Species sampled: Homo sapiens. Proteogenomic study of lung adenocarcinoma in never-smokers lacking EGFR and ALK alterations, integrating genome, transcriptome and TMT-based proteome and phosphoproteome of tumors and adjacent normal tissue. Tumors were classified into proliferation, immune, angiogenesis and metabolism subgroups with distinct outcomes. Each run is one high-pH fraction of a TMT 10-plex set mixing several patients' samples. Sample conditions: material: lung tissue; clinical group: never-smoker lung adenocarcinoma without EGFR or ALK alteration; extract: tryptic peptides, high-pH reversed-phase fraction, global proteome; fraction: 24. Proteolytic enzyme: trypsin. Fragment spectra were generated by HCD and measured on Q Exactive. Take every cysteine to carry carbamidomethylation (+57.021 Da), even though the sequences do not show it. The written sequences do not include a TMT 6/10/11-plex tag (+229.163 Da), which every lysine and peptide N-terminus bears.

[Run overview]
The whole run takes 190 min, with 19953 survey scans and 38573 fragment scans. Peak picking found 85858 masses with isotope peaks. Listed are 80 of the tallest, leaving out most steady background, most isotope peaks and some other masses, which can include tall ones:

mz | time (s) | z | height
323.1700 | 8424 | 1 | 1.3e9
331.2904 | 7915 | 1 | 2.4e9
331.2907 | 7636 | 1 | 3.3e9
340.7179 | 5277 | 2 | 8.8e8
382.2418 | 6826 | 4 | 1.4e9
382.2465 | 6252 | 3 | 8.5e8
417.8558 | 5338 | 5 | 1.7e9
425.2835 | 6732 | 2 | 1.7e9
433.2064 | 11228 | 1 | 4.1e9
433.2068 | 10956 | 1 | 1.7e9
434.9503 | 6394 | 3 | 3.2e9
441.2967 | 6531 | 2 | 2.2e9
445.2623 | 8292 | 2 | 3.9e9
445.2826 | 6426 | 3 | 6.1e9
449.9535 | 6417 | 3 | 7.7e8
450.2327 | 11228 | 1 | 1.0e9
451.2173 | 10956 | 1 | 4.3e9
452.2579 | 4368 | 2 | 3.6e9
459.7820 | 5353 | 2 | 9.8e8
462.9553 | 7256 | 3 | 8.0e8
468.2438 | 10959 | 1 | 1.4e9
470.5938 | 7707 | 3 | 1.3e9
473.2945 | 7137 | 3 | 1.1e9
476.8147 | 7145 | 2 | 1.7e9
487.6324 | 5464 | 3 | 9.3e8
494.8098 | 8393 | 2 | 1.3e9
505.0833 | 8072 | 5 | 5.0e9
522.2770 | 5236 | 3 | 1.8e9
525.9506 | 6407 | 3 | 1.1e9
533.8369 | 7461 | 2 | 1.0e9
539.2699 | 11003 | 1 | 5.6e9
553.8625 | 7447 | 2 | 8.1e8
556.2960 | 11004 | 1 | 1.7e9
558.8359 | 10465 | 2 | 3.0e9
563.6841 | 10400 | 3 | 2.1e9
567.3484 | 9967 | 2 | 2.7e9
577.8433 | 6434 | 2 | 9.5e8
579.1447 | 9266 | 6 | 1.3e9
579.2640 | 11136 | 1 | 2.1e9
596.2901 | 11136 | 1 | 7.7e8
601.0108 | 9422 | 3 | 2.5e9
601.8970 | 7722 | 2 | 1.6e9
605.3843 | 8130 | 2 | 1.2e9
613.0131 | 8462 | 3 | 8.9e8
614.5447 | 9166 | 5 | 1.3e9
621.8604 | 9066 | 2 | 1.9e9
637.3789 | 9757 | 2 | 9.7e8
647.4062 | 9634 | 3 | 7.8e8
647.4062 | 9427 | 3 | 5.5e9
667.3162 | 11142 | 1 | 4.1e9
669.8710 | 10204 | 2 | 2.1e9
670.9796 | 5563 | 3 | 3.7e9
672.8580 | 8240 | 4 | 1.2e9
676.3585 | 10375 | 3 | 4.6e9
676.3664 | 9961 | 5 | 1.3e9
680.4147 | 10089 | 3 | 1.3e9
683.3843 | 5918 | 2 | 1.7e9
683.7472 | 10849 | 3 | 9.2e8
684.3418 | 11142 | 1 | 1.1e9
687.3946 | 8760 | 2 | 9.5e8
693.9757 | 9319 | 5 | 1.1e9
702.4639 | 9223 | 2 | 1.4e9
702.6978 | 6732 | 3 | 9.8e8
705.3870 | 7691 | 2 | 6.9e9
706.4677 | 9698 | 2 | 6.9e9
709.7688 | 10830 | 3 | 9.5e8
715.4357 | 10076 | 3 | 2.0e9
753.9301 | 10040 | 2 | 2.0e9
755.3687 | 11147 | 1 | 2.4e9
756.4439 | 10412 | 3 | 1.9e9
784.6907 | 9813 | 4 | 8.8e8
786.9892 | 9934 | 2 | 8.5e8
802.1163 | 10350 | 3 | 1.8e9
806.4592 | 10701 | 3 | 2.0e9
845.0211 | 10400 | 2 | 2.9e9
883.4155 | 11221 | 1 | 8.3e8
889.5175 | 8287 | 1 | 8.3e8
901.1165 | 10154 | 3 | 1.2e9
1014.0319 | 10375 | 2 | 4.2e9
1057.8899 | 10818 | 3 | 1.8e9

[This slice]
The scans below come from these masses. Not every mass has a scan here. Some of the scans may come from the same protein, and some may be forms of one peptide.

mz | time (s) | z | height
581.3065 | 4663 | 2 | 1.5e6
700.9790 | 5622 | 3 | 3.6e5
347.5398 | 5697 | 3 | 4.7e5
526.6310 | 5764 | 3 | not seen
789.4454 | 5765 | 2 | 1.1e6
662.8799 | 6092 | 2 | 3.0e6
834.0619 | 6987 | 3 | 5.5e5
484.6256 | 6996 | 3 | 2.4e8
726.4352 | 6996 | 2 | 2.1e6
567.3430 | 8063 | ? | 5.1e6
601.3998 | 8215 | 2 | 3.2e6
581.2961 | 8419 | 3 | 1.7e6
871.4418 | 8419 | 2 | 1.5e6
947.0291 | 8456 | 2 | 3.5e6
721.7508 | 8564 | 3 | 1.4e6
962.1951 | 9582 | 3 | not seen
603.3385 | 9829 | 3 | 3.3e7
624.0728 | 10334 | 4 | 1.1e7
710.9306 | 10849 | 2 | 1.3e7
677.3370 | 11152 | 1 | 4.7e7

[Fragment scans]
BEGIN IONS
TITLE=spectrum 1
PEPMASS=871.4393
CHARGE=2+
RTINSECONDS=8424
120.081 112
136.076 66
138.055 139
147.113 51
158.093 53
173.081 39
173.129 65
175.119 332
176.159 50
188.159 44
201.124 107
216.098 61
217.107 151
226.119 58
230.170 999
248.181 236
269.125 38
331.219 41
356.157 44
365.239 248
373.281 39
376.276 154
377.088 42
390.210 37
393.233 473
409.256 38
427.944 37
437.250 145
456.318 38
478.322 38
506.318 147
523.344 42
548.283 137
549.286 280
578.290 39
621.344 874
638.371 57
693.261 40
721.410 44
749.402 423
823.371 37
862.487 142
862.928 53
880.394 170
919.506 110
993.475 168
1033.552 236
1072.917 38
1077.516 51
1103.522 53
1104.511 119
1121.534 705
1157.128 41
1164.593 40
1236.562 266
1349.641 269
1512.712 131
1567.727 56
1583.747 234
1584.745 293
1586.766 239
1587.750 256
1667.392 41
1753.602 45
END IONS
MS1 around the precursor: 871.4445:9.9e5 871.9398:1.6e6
Matched peaks: [(175.12, "y1 +R"), (390.21, "y3 +SQ"), (578.29, "y5 +TS"), (823.37, "y7 +NM"), (880.39, "y8 +G"), (993.48, "y9 +I"), (1121.53, "y10 +Q"), (1236.56, "y11 +D"), (1349.64, "y12 +L"), (393.23, "b1 +Y"), (506.32, "b2 +L"), (621.34, "b3 +D"), (749.40, "b4 +Q"), (862.49, "b5 +I"), (919.51, "b6 +G"), (1033.55, "b7 +N"), (1164.59, "b8 +M"), (158.09, "y1-NH3"), (1103.52, "y10-H2O"), (1104.51, "y10-NH3"), (365.24, "a1"), (478.32, "a2"), (721.41, "a4"), (862.93, "parent-NH3(2+)"), (216.10, "int SQ"), (136.08, "imm. Y"), (230.17, "whole tag")]
Sequence: YLDQIGNMTSSQR (confidence 0.99)

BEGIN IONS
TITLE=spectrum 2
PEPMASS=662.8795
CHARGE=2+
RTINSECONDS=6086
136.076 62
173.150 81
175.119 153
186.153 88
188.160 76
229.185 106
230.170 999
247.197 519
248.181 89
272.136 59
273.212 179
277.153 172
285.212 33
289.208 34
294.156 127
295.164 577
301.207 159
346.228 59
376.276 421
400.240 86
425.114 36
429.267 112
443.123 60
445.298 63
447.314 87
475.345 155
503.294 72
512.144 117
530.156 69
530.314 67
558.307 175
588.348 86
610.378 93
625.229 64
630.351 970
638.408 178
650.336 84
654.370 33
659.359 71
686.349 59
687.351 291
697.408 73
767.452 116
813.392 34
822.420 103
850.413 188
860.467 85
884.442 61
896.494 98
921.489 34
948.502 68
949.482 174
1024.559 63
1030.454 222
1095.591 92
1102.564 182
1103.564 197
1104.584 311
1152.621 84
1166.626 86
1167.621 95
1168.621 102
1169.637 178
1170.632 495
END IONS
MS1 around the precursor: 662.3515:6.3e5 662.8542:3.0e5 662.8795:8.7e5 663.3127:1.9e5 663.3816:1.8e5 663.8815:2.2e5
Matched peaks: [(376.28, "y1 +K"), (475.35, "y2 +V"), (638.41, "y3 +Y"), (767.45, "y4 +E"), (896.49, "y5 +E"), (1024.56, "y6 +Q"), (301.21, "b1 +A"), (429.27, "b2 +Q"), (558.31, "b3 +E"), (687.35, "b4 +E"), (850.41, "b5 +Y"), (949.48, "b6 +V"), (273.21, "a1"), (530.31, "a3"), (659.36, "a4"), (822.42, "a5"), (921.49, "a6"), (654.37, "parent-NH3(2+)"), (136.08, "imm. Y"), (230.17, "whole tag")]
Sequence: AQEEYVK (confidence 0.99)

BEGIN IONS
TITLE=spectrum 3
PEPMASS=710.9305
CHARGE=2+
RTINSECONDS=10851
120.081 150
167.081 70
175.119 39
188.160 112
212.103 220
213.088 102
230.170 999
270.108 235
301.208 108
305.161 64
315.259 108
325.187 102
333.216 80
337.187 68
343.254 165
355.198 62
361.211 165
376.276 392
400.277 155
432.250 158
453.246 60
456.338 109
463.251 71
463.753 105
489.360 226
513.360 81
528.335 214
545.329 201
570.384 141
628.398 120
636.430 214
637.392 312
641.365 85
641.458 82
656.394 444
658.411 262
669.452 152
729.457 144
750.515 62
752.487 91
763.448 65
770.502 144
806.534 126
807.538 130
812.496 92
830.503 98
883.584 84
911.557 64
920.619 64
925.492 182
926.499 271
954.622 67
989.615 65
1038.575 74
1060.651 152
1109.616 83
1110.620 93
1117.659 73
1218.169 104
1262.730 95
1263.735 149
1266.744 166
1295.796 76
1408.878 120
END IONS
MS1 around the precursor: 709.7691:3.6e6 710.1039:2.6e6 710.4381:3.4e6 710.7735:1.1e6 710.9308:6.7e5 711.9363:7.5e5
Matched peaks: [(763.45, "y7"), (989.62, "y9 +LL"), (1060.65, "y10 +A"), (361.21, "b1 +M"), (432.25, "b2 +A"), (545.33, "b3 +L"), (658.41, "b4 +L"), (729.46, "b5 +A"), (830.50, "b6 +T"), (628.40, "b10(2+)"), (305.16, "y2-NH3"), (812.50, "b6-H2O"), (911.56, "b7-H2O"), (333.22, "a1"), (120.08, "imm. F"), (230.17, "whole tag")]
Sequence: MALLATVLGRF (confidence 0.99)
Further peaks fit a co-eluting peptide: AVQQPDGLAVLGIFLK [z=3] - y1 376.28, b2 400.28, y2 489.36, b3 528.34, y3 636.43, b4 656.39, y5 806.53, b7 925.49, b8 1038.58, b9 1109.62

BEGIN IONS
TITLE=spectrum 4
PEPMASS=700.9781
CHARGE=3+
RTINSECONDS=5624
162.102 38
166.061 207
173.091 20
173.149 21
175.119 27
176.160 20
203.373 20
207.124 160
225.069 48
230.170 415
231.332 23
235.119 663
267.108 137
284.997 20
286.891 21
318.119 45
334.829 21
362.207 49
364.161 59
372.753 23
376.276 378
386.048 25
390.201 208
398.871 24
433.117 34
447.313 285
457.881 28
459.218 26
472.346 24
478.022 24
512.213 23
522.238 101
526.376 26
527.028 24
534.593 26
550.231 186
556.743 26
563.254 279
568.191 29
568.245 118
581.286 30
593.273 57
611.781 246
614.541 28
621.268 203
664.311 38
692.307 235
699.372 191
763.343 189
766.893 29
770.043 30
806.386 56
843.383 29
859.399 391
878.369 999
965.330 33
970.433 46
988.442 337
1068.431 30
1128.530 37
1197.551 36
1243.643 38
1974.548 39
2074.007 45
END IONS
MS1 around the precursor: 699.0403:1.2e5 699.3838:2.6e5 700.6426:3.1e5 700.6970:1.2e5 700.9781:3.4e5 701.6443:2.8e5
Matched peaks: none
Sequence: none found

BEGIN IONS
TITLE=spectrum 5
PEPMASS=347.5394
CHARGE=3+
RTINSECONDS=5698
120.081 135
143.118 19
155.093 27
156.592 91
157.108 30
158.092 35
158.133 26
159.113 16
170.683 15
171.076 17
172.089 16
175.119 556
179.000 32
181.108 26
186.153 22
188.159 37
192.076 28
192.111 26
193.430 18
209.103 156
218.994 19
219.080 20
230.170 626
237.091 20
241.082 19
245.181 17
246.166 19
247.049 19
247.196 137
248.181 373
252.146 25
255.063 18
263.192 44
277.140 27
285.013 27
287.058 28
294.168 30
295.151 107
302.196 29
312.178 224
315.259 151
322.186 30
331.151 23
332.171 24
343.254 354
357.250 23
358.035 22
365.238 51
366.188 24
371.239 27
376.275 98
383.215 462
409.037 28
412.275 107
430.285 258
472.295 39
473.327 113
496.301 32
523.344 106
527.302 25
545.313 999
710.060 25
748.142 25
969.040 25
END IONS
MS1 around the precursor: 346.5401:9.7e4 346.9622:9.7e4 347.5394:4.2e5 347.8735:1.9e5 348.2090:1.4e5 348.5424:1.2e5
Matched peaks: [(175.12, "y1 +R"), (312.18, "y2 +H"), (156.59, "y2(2+)"), (383.22, "y3 +A"), (192.11, "y3(2+)"), (496.30, "y4 +I"), (343.25, "b1 +L"), (430.29, "b2 +S"), (545.31, "b3 +D"), (157.11, "y1-H2O"), (158.09, "y1-NH3"), (294.17, "y2-H2O"), (295.15, "y2-NH3"), (366.19, "y3-NH3"), (412.28, "b2-H2O"), (527.30, "b3-H2O"), (315.26, "a1"), (181.11, "int AH-CO"), (209.10, "int AH"), (322.19, "int IAH"), (230.17, "whole tag")]
Sequence: LSDIAHR (confidence 0.99)

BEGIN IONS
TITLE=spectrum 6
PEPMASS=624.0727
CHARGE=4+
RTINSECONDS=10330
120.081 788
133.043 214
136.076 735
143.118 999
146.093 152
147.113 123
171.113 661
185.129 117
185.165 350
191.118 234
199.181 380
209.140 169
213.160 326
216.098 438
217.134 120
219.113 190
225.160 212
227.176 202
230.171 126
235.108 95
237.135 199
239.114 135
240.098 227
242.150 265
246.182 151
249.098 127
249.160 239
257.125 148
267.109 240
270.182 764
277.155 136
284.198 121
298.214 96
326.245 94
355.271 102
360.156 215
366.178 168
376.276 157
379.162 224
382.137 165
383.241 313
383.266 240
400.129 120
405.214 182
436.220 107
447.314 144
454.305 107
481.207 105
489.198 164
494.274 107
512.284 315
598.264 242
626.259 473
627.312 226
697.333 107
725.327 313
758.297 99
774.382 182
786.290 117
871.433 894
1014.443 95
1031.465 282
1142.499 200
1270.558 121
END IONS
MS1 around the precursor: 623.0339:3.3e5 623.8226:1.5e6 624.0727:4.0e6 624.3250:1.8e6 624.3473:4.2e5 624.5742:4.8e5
Matched peaks: none
Sequence: unassigned

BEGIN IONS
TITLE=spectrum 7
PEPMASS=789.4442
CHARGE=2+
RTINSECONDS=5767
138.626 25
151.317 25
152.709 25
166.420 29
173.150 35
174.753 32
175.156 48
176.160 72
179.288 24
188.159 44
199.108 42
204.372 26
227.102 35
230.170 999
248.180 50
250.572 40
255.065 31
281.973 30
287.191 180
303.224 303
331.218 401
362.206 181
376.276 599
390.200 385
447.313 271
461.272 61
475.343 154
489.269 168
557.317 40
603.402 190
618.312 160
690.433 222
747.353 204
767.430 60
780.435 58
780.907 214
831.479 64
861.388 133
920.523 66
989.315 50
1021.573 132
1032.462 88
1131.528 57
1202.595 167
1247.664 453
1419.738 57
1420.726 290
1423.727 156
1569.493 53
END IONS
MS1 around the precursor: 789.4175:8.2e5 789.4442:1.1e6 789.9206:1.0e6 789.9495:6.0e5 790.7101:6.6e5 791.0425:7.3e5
Matched peaks: [(376.28, "y1 +K"), (475.34, "y2 +V"), (603.40, "y3 +Q"), (690.43, "y4 +S"), (920.52, "y6 +TE"), (1021.57, "y7 +T"), (1247.66, "y9 +PE"), (331.22, "b1 +T"), (557.32, "b3 +PE"), (303.22, "a1"), (780.44, "parent-H2O(2+)"), (230.17, "whole tag")]
Sequence: TPETTESQVK (confidence 0.99)
Further peaks fit a co-eluting peptide: CVEENNGVAK [z=2] - y2 447.31, b2 489.27, b3 618.31, b4 747.35, b7 1032.46, b8 1131.53

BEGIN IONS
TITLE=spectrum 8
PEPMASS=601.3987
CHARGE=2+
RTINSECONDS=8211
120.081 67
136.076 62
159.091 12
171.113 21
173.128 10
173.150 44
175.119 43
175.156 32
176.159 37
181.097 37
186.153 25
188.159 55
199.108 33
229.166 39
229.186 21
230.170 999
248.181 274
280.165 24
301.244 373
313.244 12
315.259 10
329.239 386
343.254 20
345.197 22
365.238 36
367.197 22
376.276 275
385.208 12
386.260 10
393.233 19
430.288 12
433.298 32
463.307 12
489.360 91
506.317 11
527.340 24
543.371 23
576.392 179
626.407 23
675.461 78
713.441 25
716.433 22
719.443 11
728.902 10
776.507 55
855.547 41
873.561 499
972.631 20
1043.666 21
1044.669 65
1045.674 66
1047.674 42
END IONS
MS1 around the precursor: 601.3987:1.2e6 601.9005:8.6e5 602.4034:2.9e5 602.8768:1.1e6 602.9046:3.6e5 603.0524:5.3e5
Matched peaks: [(376.28, "y1 +K"), (489.36, "y2 +L"), (576.39, "y3 +S"), (675.46, "y4 +V"), (776.51, "y5 +T"), (873.56, "y6 +P"), (329.24, "b1 +V"), (527.34, "b3 +PT"), (626.41, "b4 +V"), (713.44, "b5 +S"), (855.55, "y6-H2O"), (301.24, "a1"), (171.11, "int PT-CO"), (181.10, "int PT-H2O"), (199.11, "int PT"), (385.21, "int PTVS"), (230.17, "whole tag")]
Sequence: VPTVSLK (confidence 0.99)

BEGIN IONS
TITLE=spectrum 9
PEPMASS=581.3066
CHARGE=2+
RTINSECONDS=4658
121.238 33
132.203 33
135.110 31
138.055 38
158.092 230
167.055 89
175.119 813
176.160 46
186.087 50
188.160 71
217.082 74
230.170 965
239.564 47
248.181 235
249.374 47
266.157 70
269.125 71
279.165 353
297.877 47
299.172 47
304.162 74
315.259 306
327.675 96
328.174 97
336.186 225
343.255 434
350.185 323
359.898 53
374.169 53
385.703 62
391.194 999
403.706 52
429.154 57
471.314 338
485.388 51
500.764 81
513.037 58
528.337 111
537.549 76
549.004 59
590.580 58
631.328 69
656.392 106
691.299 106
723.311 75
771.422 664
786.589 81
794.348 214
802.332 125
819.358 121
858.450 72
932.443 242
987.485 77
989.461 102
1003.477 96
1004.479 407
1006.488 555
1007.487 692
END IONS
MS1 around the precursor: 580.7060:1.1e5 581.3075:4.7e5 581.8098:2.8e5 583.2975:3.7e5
Matched peaks: [(175.12, "y1 +R"), (304.16, "y2 +E"), (391.19, "y3 +S"), (691.30, "y6 +GQD"), (819.36, "y7 +Q"), (343.26, "b1 +L"), (471.31, "b2 +Q"), (528.34, "b3 +G"), (656.39, "b4 +Q"), (771.42, "b5 +D"), (858.45, "b6 +S"), (987.49, "b7 +E"), (158.09, "y1-NH3"), (374.17, "y3-NH3"), (802.33, "y7-NH3"), (315.26, "a1"), (186.09, "int QG"), (217.08, "int SE"), (230.17, "whole tag")]
Sequence: LQGQDSER (confidence 0.99)

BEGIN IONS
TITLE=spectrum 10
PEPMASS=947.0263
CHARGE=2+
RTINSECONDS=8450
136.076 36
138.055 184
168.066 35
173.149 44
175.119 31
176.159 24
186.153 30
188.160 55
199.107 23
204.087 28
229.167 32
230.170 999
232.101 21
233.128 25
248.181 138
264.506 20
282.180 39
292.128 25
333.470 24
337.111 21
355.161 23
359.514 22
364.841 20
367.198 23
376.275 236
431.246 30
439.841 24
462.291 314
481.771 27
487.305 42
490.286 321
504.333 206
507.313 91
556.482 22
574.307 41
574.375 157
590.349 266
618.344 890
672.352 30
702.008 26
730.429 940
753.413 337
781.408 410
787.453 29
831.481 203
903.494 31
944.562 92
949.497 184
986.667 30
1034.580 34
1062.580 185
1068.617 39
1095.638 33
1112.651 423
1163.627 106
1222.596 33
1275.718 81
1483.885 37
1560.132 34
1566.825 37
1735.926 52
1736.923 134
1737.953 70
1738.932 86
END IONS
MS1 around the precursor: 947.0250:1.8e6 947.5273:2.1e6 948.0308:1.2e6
Matched peaks: [(376.28, "y1 +K"), (504.33, "y2 +Q"), (730.43, "y4 +PE"), (831.48, "y5 +T"), (944.56, "y6 +L"), (1112.65, "y8 +PA"), (1275.72, "y9 +Y"), (1566.83, "y11 +YQ"), (490.29, "b2 +PY"), (618.34, "b3 +Q"), (781.41, "b4 +Y"), (949.50, "b6 +PA"), (1062.58, "b7 +L"), (1163.63, "b8 +T"), (487.31, "y2-NH3"), (462.29, "a2"), (590.35, "a3"), (753.41, "a4"), (1034.58, "a7"), (199.11, "int TP"), (282.18, "int PAL"), (292.13, "int YQ"), (355.16, "int PEQ"), (136.08, "imm. Y"), (230.17, "whole tag")]
Sequence: PYQYPALTPEQK (confidence 0.99)

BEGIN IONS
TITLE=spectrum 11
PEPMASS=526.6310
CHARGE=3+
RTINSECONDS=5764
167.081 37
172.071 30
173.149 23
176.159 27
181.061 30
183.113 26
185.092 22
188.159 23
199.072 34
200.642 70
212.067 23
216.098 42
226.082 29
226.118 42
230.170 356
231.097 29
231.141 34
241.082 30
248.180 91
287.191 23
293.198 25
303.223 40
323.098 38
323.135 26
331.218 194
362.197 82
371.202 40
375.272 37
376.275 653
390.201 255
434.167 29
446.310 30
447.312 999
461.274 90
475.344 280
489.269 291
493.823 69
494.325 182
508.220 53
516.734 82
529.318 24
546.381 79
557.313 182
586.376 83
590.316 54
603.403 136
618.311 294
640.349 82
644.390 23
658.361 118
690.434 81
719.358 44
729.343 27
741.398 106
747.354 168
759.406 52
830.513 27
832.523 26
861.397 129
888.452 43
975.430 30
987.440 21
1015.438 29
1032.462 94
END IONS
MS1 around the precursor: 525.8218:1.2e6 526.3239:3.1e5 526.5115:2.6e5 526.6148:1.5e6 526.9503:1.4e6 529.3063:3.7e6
Same neutral mass as scan 7, at another charge and at about the same time. Recurring here: that scan's b1, b3, y1, y2, y3 and y4.
Matched peaks: [(376.28, "y1 +K"), (475.34, "y2 +V"), (603.40, "y3 +Q"), (690.43, "y4 +S"), (331.22, "b1 +T"), (557.31, "b3 +PE"), (658.36, "b4 +T"), (759.41, "b5 +T"), (888.45, "b6 +E"), (586.38, "y3-NH3"), (640.35, "b4-H2O"), (741.40, "b5-H2O"), (303.22, "a1"), (529.32, "a3"), (230.17, "whole tag")]
Sequence: TPETTESQVK (confidence 0.99)

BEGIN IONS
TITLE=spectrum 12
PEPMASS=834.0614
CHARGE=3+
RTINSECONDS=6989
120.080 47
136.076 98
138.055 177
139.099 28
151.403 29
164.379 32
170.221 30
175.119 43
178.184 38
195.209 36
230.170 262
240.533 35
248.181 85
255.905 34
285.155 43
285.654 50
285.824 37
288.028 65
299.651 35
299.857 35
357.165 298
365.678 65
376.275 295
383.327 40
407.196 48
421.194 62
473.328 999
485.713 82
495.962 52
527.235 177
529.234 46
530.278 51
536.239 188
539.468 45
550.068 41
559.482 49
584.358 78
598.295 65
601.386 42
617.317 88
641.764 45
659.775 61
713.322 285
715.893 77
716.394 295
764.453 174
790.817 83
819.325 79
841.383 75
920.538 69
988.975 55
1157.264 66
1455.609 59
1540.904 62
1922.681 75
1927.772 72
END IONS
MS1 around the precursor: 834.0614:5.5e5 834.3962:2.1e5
Matched peaks: [(376.28, "y1 +K"), (473.33, "y2 +P"), (601.39, "y3 +Q"), (764.45, "y4 +Y"), (920.54, "y6 +GV"), (598.30, "b3 +ACH"), (299.65, "b3(2+)"), (713.32, "b4 +D"), (357.17, "b4(2+)"), (841.38, "b5 +Q"), (421.19, "b5(2+)"), (485.71, "b6(2+) +E"), (536.24, "b7(2+) +T"), (659.78, "b9(2+) +CS"), (790.82, "b11(2+) +FD"), (819.33, "b12(2+) +G"), (584.36, "y3-NH3"), (527.24, "b7-H2O(2+)"), (120.08, "imm. F"), (136.08, "imm. Y"), (230.17, "whole tag")]
Sequence: ACHDQETCSFDGVYQPK (confidence 0.99)

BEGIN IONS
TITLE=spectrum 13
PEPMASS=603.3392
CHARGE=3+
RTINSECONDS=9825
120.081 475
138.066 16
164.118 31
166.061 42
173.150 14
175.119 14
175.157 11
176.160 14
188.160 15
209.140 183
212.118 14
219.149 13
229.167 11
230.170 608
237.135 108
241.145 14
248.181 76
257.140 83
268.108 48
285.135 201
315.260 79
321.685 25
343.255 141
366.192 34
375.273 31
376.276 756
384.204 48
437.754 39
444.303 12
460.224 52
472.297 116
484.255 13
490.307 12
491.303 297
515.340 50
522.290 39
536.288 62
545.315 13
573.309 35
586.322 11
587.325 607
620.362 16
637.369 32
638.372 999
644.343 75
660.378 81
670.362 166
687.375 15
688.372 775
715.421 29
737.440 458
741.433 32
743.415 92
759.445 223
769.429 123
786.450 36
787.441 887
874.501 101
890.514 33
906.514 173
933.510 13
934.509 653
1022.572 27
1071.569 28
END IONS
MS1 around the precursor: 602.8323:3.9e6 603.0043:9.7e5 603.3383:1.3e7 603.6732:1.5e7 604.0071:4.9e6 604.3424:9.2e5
Matched peaks: [(376.28, "y1 +K"), (491.30, "y2 +D"), (638.37, "y3 +F"), (737.44, "y4 +V"), (874.50, "y5 +H"), (437.75, "y5(2+)"), (343.26, "b1 +I"), (472.30, "b2 +E"), (587.33, "b3 +D"), (688.37, "b4 +T"), (787.44, "b5 +V"), (934.51, "b6 +F"), (1071.57, "b7 +H"), (536.29, "b7(2+)"), (620.36, "y3-H2O"), (670.36, "b4-H2O"), (769.43, "b5-H2O"), (315.26, "a1"), (444.30, "a2"), (660.38, "a4"), (759.45, "a5"), (906.51, "a6"), (209.14, "int HV-CO"), (237.14, "int HV"), (257.14, "int FH-CO"), (285.14, "int FH"), (384.20, "int VFH"), (120.08, "imm. F"), (230.17, "whole tag")]
Sequence: IEDTVFHVFDK (confidence 0.99)

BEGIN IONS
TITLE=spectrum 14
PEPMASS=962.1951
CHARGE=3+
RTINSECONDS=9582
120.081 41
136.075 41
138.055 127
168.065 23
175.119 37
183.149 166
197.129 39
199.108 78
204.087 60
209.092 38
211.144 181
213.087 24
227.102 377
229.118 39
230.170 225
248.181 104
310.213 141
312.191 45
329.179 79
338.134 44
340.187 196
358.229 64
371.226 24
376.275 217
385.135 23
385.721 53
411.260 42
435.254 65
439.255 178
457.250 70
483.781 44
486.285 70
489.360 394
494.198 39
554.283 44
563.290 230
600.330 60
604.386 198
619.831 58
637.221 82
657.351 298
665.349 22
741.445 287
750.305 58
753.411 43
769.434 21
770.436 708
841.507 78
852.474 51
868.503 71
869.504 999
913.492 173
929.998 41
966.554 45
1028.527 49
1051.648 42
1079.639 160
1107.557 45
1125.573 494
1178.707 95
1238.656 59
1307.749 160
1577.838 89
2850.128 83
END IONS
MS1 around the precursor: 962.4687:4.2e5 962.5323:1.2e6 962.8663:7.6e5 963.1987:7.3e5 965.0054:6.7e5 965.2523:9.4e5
Matched peaks: [(376.28, "y1 +K"), (489.36, "y2 +L"), (604.39, "y3 +D"), (741.45, "y4 +H"), (371.23, "y4(2+)"), (913.49, "y6 +GD"), (457.25, "y6(2+)"), (1028.53, "y7 +D"), (1125.57, "y8 +P"), (563.29, "y8(2+)"), (1238.66, "y9 +L"), (619.83, "y9(2+)"), (1577.84, "y12 +PEI"), (358.23, "b1 +Q"), (486.29, "b2 +Q"), (600.33, "b3 +N"), (657.35, "b4 +G"), (770.44, "b5 +I"), (869.50, "b6 +V"), (966.55, "b7 +P"), (1079.64, "b8 +I"), (1178.71, "b9 +V"), (1307.75, "b10 +E"), (1107.56, "y8-H2O"), (554.28, "y8-H2O(2+)"), (753.41, "b5-NH3"), (852.47, "b6-NH3"), (841.51, "a6"), (1051.65, "a8"), (183.15, "int PI-CO"), (197.13, "int VP"), (199.11, "int EP-CO"), (209.09, "int EP-H2O"), (211.14, "int PI"), (213.09, "int PD"), (227.10, "int EP"), (229.12, "int VE"), (310.21, "int IVP"), (340.19, "int PEI"), (385.14, "int PDGD"), (439.26, "int PIVE"), (637.22, "int PDGDHD"), (665.35, "int PIVEPE"), (230.17, "whole tag")]
Sequence: QQNGIVPIVEPEILPDGDHDLK (confidence 0.99)

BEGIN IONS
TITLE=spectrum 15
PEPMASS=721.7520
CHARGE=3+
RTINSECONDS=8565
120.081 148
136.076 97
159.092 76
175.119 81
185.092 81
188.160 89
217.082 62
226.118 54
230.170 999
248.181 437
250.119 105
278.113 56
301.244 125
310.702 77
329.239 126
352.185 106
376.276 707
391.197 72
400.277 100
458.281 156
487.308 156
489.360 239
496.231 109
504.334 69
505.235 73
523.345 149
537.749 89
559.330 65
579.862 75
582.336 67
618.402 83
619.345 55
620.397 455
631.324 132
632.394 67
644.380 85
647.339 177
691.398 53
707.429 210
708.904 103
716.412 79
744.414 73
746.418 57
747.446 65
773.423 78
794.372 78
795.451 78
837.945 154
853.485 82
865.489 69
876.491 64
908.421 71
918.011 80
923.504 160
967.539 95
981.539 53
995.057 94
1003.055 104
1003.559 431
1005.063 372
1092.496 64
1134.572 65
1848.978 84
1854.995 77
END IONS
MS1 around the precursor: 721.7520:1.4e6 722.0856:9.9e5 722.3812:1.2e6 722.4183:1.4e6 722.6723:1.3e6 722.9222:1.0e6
Matched peaks: [(376.28, "y1 +K"), (489.36, "y2 +L"), (618.40, "y3 +E"), (747.45, "y4 +E"), (876.49, "y5 +E"), (1134.57, "y7 +EE"), (746.42, "y8(2+) +K"), (853.49, "y10(2+) +TL"), (918.01, "y11(2+) +E"), (329.24, "b1 +V"), (458.28, "b2 +E"), (559.33, "b3 +T"), (579.86, "b6(2+) +LKE"), (644.38, "b7(2+) +E"), (708.90, "b8(2+) +E"), (773.42, "b9(2+) +E"), (837.95, "b10(2+) +E"), (301.24, "a1"), (230.17, "whole tag")]
Sequence: VETLKEEEEELK (confidence 0.99)

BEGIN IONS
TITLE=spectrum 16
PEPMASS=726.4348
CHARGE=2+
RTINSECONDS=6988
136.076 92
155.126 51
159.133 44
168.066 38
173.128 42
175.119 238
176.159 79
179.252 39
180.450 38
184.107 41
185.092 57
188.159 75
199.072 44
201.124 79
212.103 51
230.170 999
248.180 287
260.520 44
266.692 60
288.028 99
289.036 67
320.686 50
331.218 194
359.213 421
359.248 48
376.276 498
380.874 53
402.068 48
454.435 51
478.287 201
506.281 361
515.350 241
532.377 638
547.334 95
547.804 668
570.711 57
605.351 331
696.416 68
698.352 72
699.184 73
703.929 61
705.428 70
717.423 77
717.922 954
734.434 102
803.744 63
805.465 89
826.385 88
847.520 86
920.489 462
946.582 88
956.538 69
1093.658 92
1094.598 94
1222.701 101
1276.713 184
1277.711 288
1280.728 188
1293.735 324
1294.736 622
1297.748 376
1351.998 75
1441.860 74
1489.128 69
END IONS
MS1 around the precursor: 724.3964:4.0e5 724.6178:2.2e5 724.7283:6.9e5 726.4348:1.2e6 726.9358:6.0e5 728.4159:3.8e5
Matched peaks: [(376.28, "y1 +K"), (532.38, "y2 +R"), (734.43, "y4 +SD"), (847.52, "y5 +I"), (946.58, "y6 +V"), (1093.66, "y7 +F"), (547.33, "y7(2+)"), (359.21, "b1 +E"), (506.28, "b2 +F"), (605.35, "b3 +V"), (805.47, "b5 +IS"), (920.49, "b6 +D"), (359.25, "y1-NH3"), (515.35, "y2-NH3"), (331.22, "a1"), (478.29, "a2"), (717.42, "parent-H2O(2+)"), (717.92, "parent-NH3(2+)"), (173.13, "int IS-CO"), (201.12, "int IS"), (230.17, "whole tag")]
Sequence: EFVISDRK (confidence 0.99)

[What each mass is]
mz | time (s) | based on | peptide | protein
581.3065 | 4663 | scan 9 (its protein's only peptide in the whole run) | LQGQDSER | PACSIN3 (rests on one peptide)
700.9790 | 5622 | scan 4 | no label | -
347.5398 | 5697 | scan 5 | LSDIAHR | ALDOA
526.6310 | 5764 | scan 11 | TPETTESQVK | TMF1
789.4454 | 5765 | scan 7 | TPETTESQVK | TMF1
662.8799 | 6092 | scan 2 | AQEEYVK | ALDOA
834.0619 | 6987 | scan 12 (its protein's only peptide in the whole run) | ACHDQETCSFDGVYQPK | ENTPD3 (rests on one peptide)
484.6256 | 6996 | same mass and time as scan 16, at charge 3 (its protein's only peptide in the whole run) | EFVISDRK | COTL1 (rests on one peptide)
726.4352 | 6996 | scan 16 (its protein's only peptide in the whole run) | EFVISDRK | COTL1 (rests on one peptide)
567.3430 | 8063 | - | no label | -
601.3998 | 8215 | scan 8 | VPTVSLK | TMF1
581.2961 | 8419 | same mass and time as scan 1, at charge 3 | YLDQIGNMTSSQR | LMO7
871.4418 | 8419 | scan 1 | YLDQIGNMTSSQR | LMO7
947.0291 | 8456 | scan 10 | PYQYPALTPEQK | ALDOA
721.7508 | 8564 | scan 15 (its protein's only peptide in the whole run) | VETLKEEEEELK | SH3BP1 (or a close relative) (rests on one peptide)
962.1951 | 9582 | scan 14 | QQNGIVPIVEPEILPDGDHDLK | ALDOA (or a close relative)
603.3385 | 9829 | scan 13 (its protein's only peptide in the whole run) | IEDTVFHVFDK | DIS3 (rests on one peptide)
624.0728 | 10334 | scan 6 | no label | -
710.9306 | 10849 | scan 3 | MALLATVLGRF | CAD
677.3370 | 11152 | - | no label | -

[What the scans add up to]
- Scans 2, 5, 10 and 14: 4 peptides of Fructose-bisphosphate aldolase A (ALDOA, P04075). These scans cover residues 2-13, 16-22, 179-200 and 324-330 of its 364 residues. 1 of the peptides could also come from a close relative.
- Scans 7, 8 and 11: 2 peptides of TATA element modulatory factor (TMF1, P82094). These scans cover residues 144-153 and 189-195 of its 1093 residues.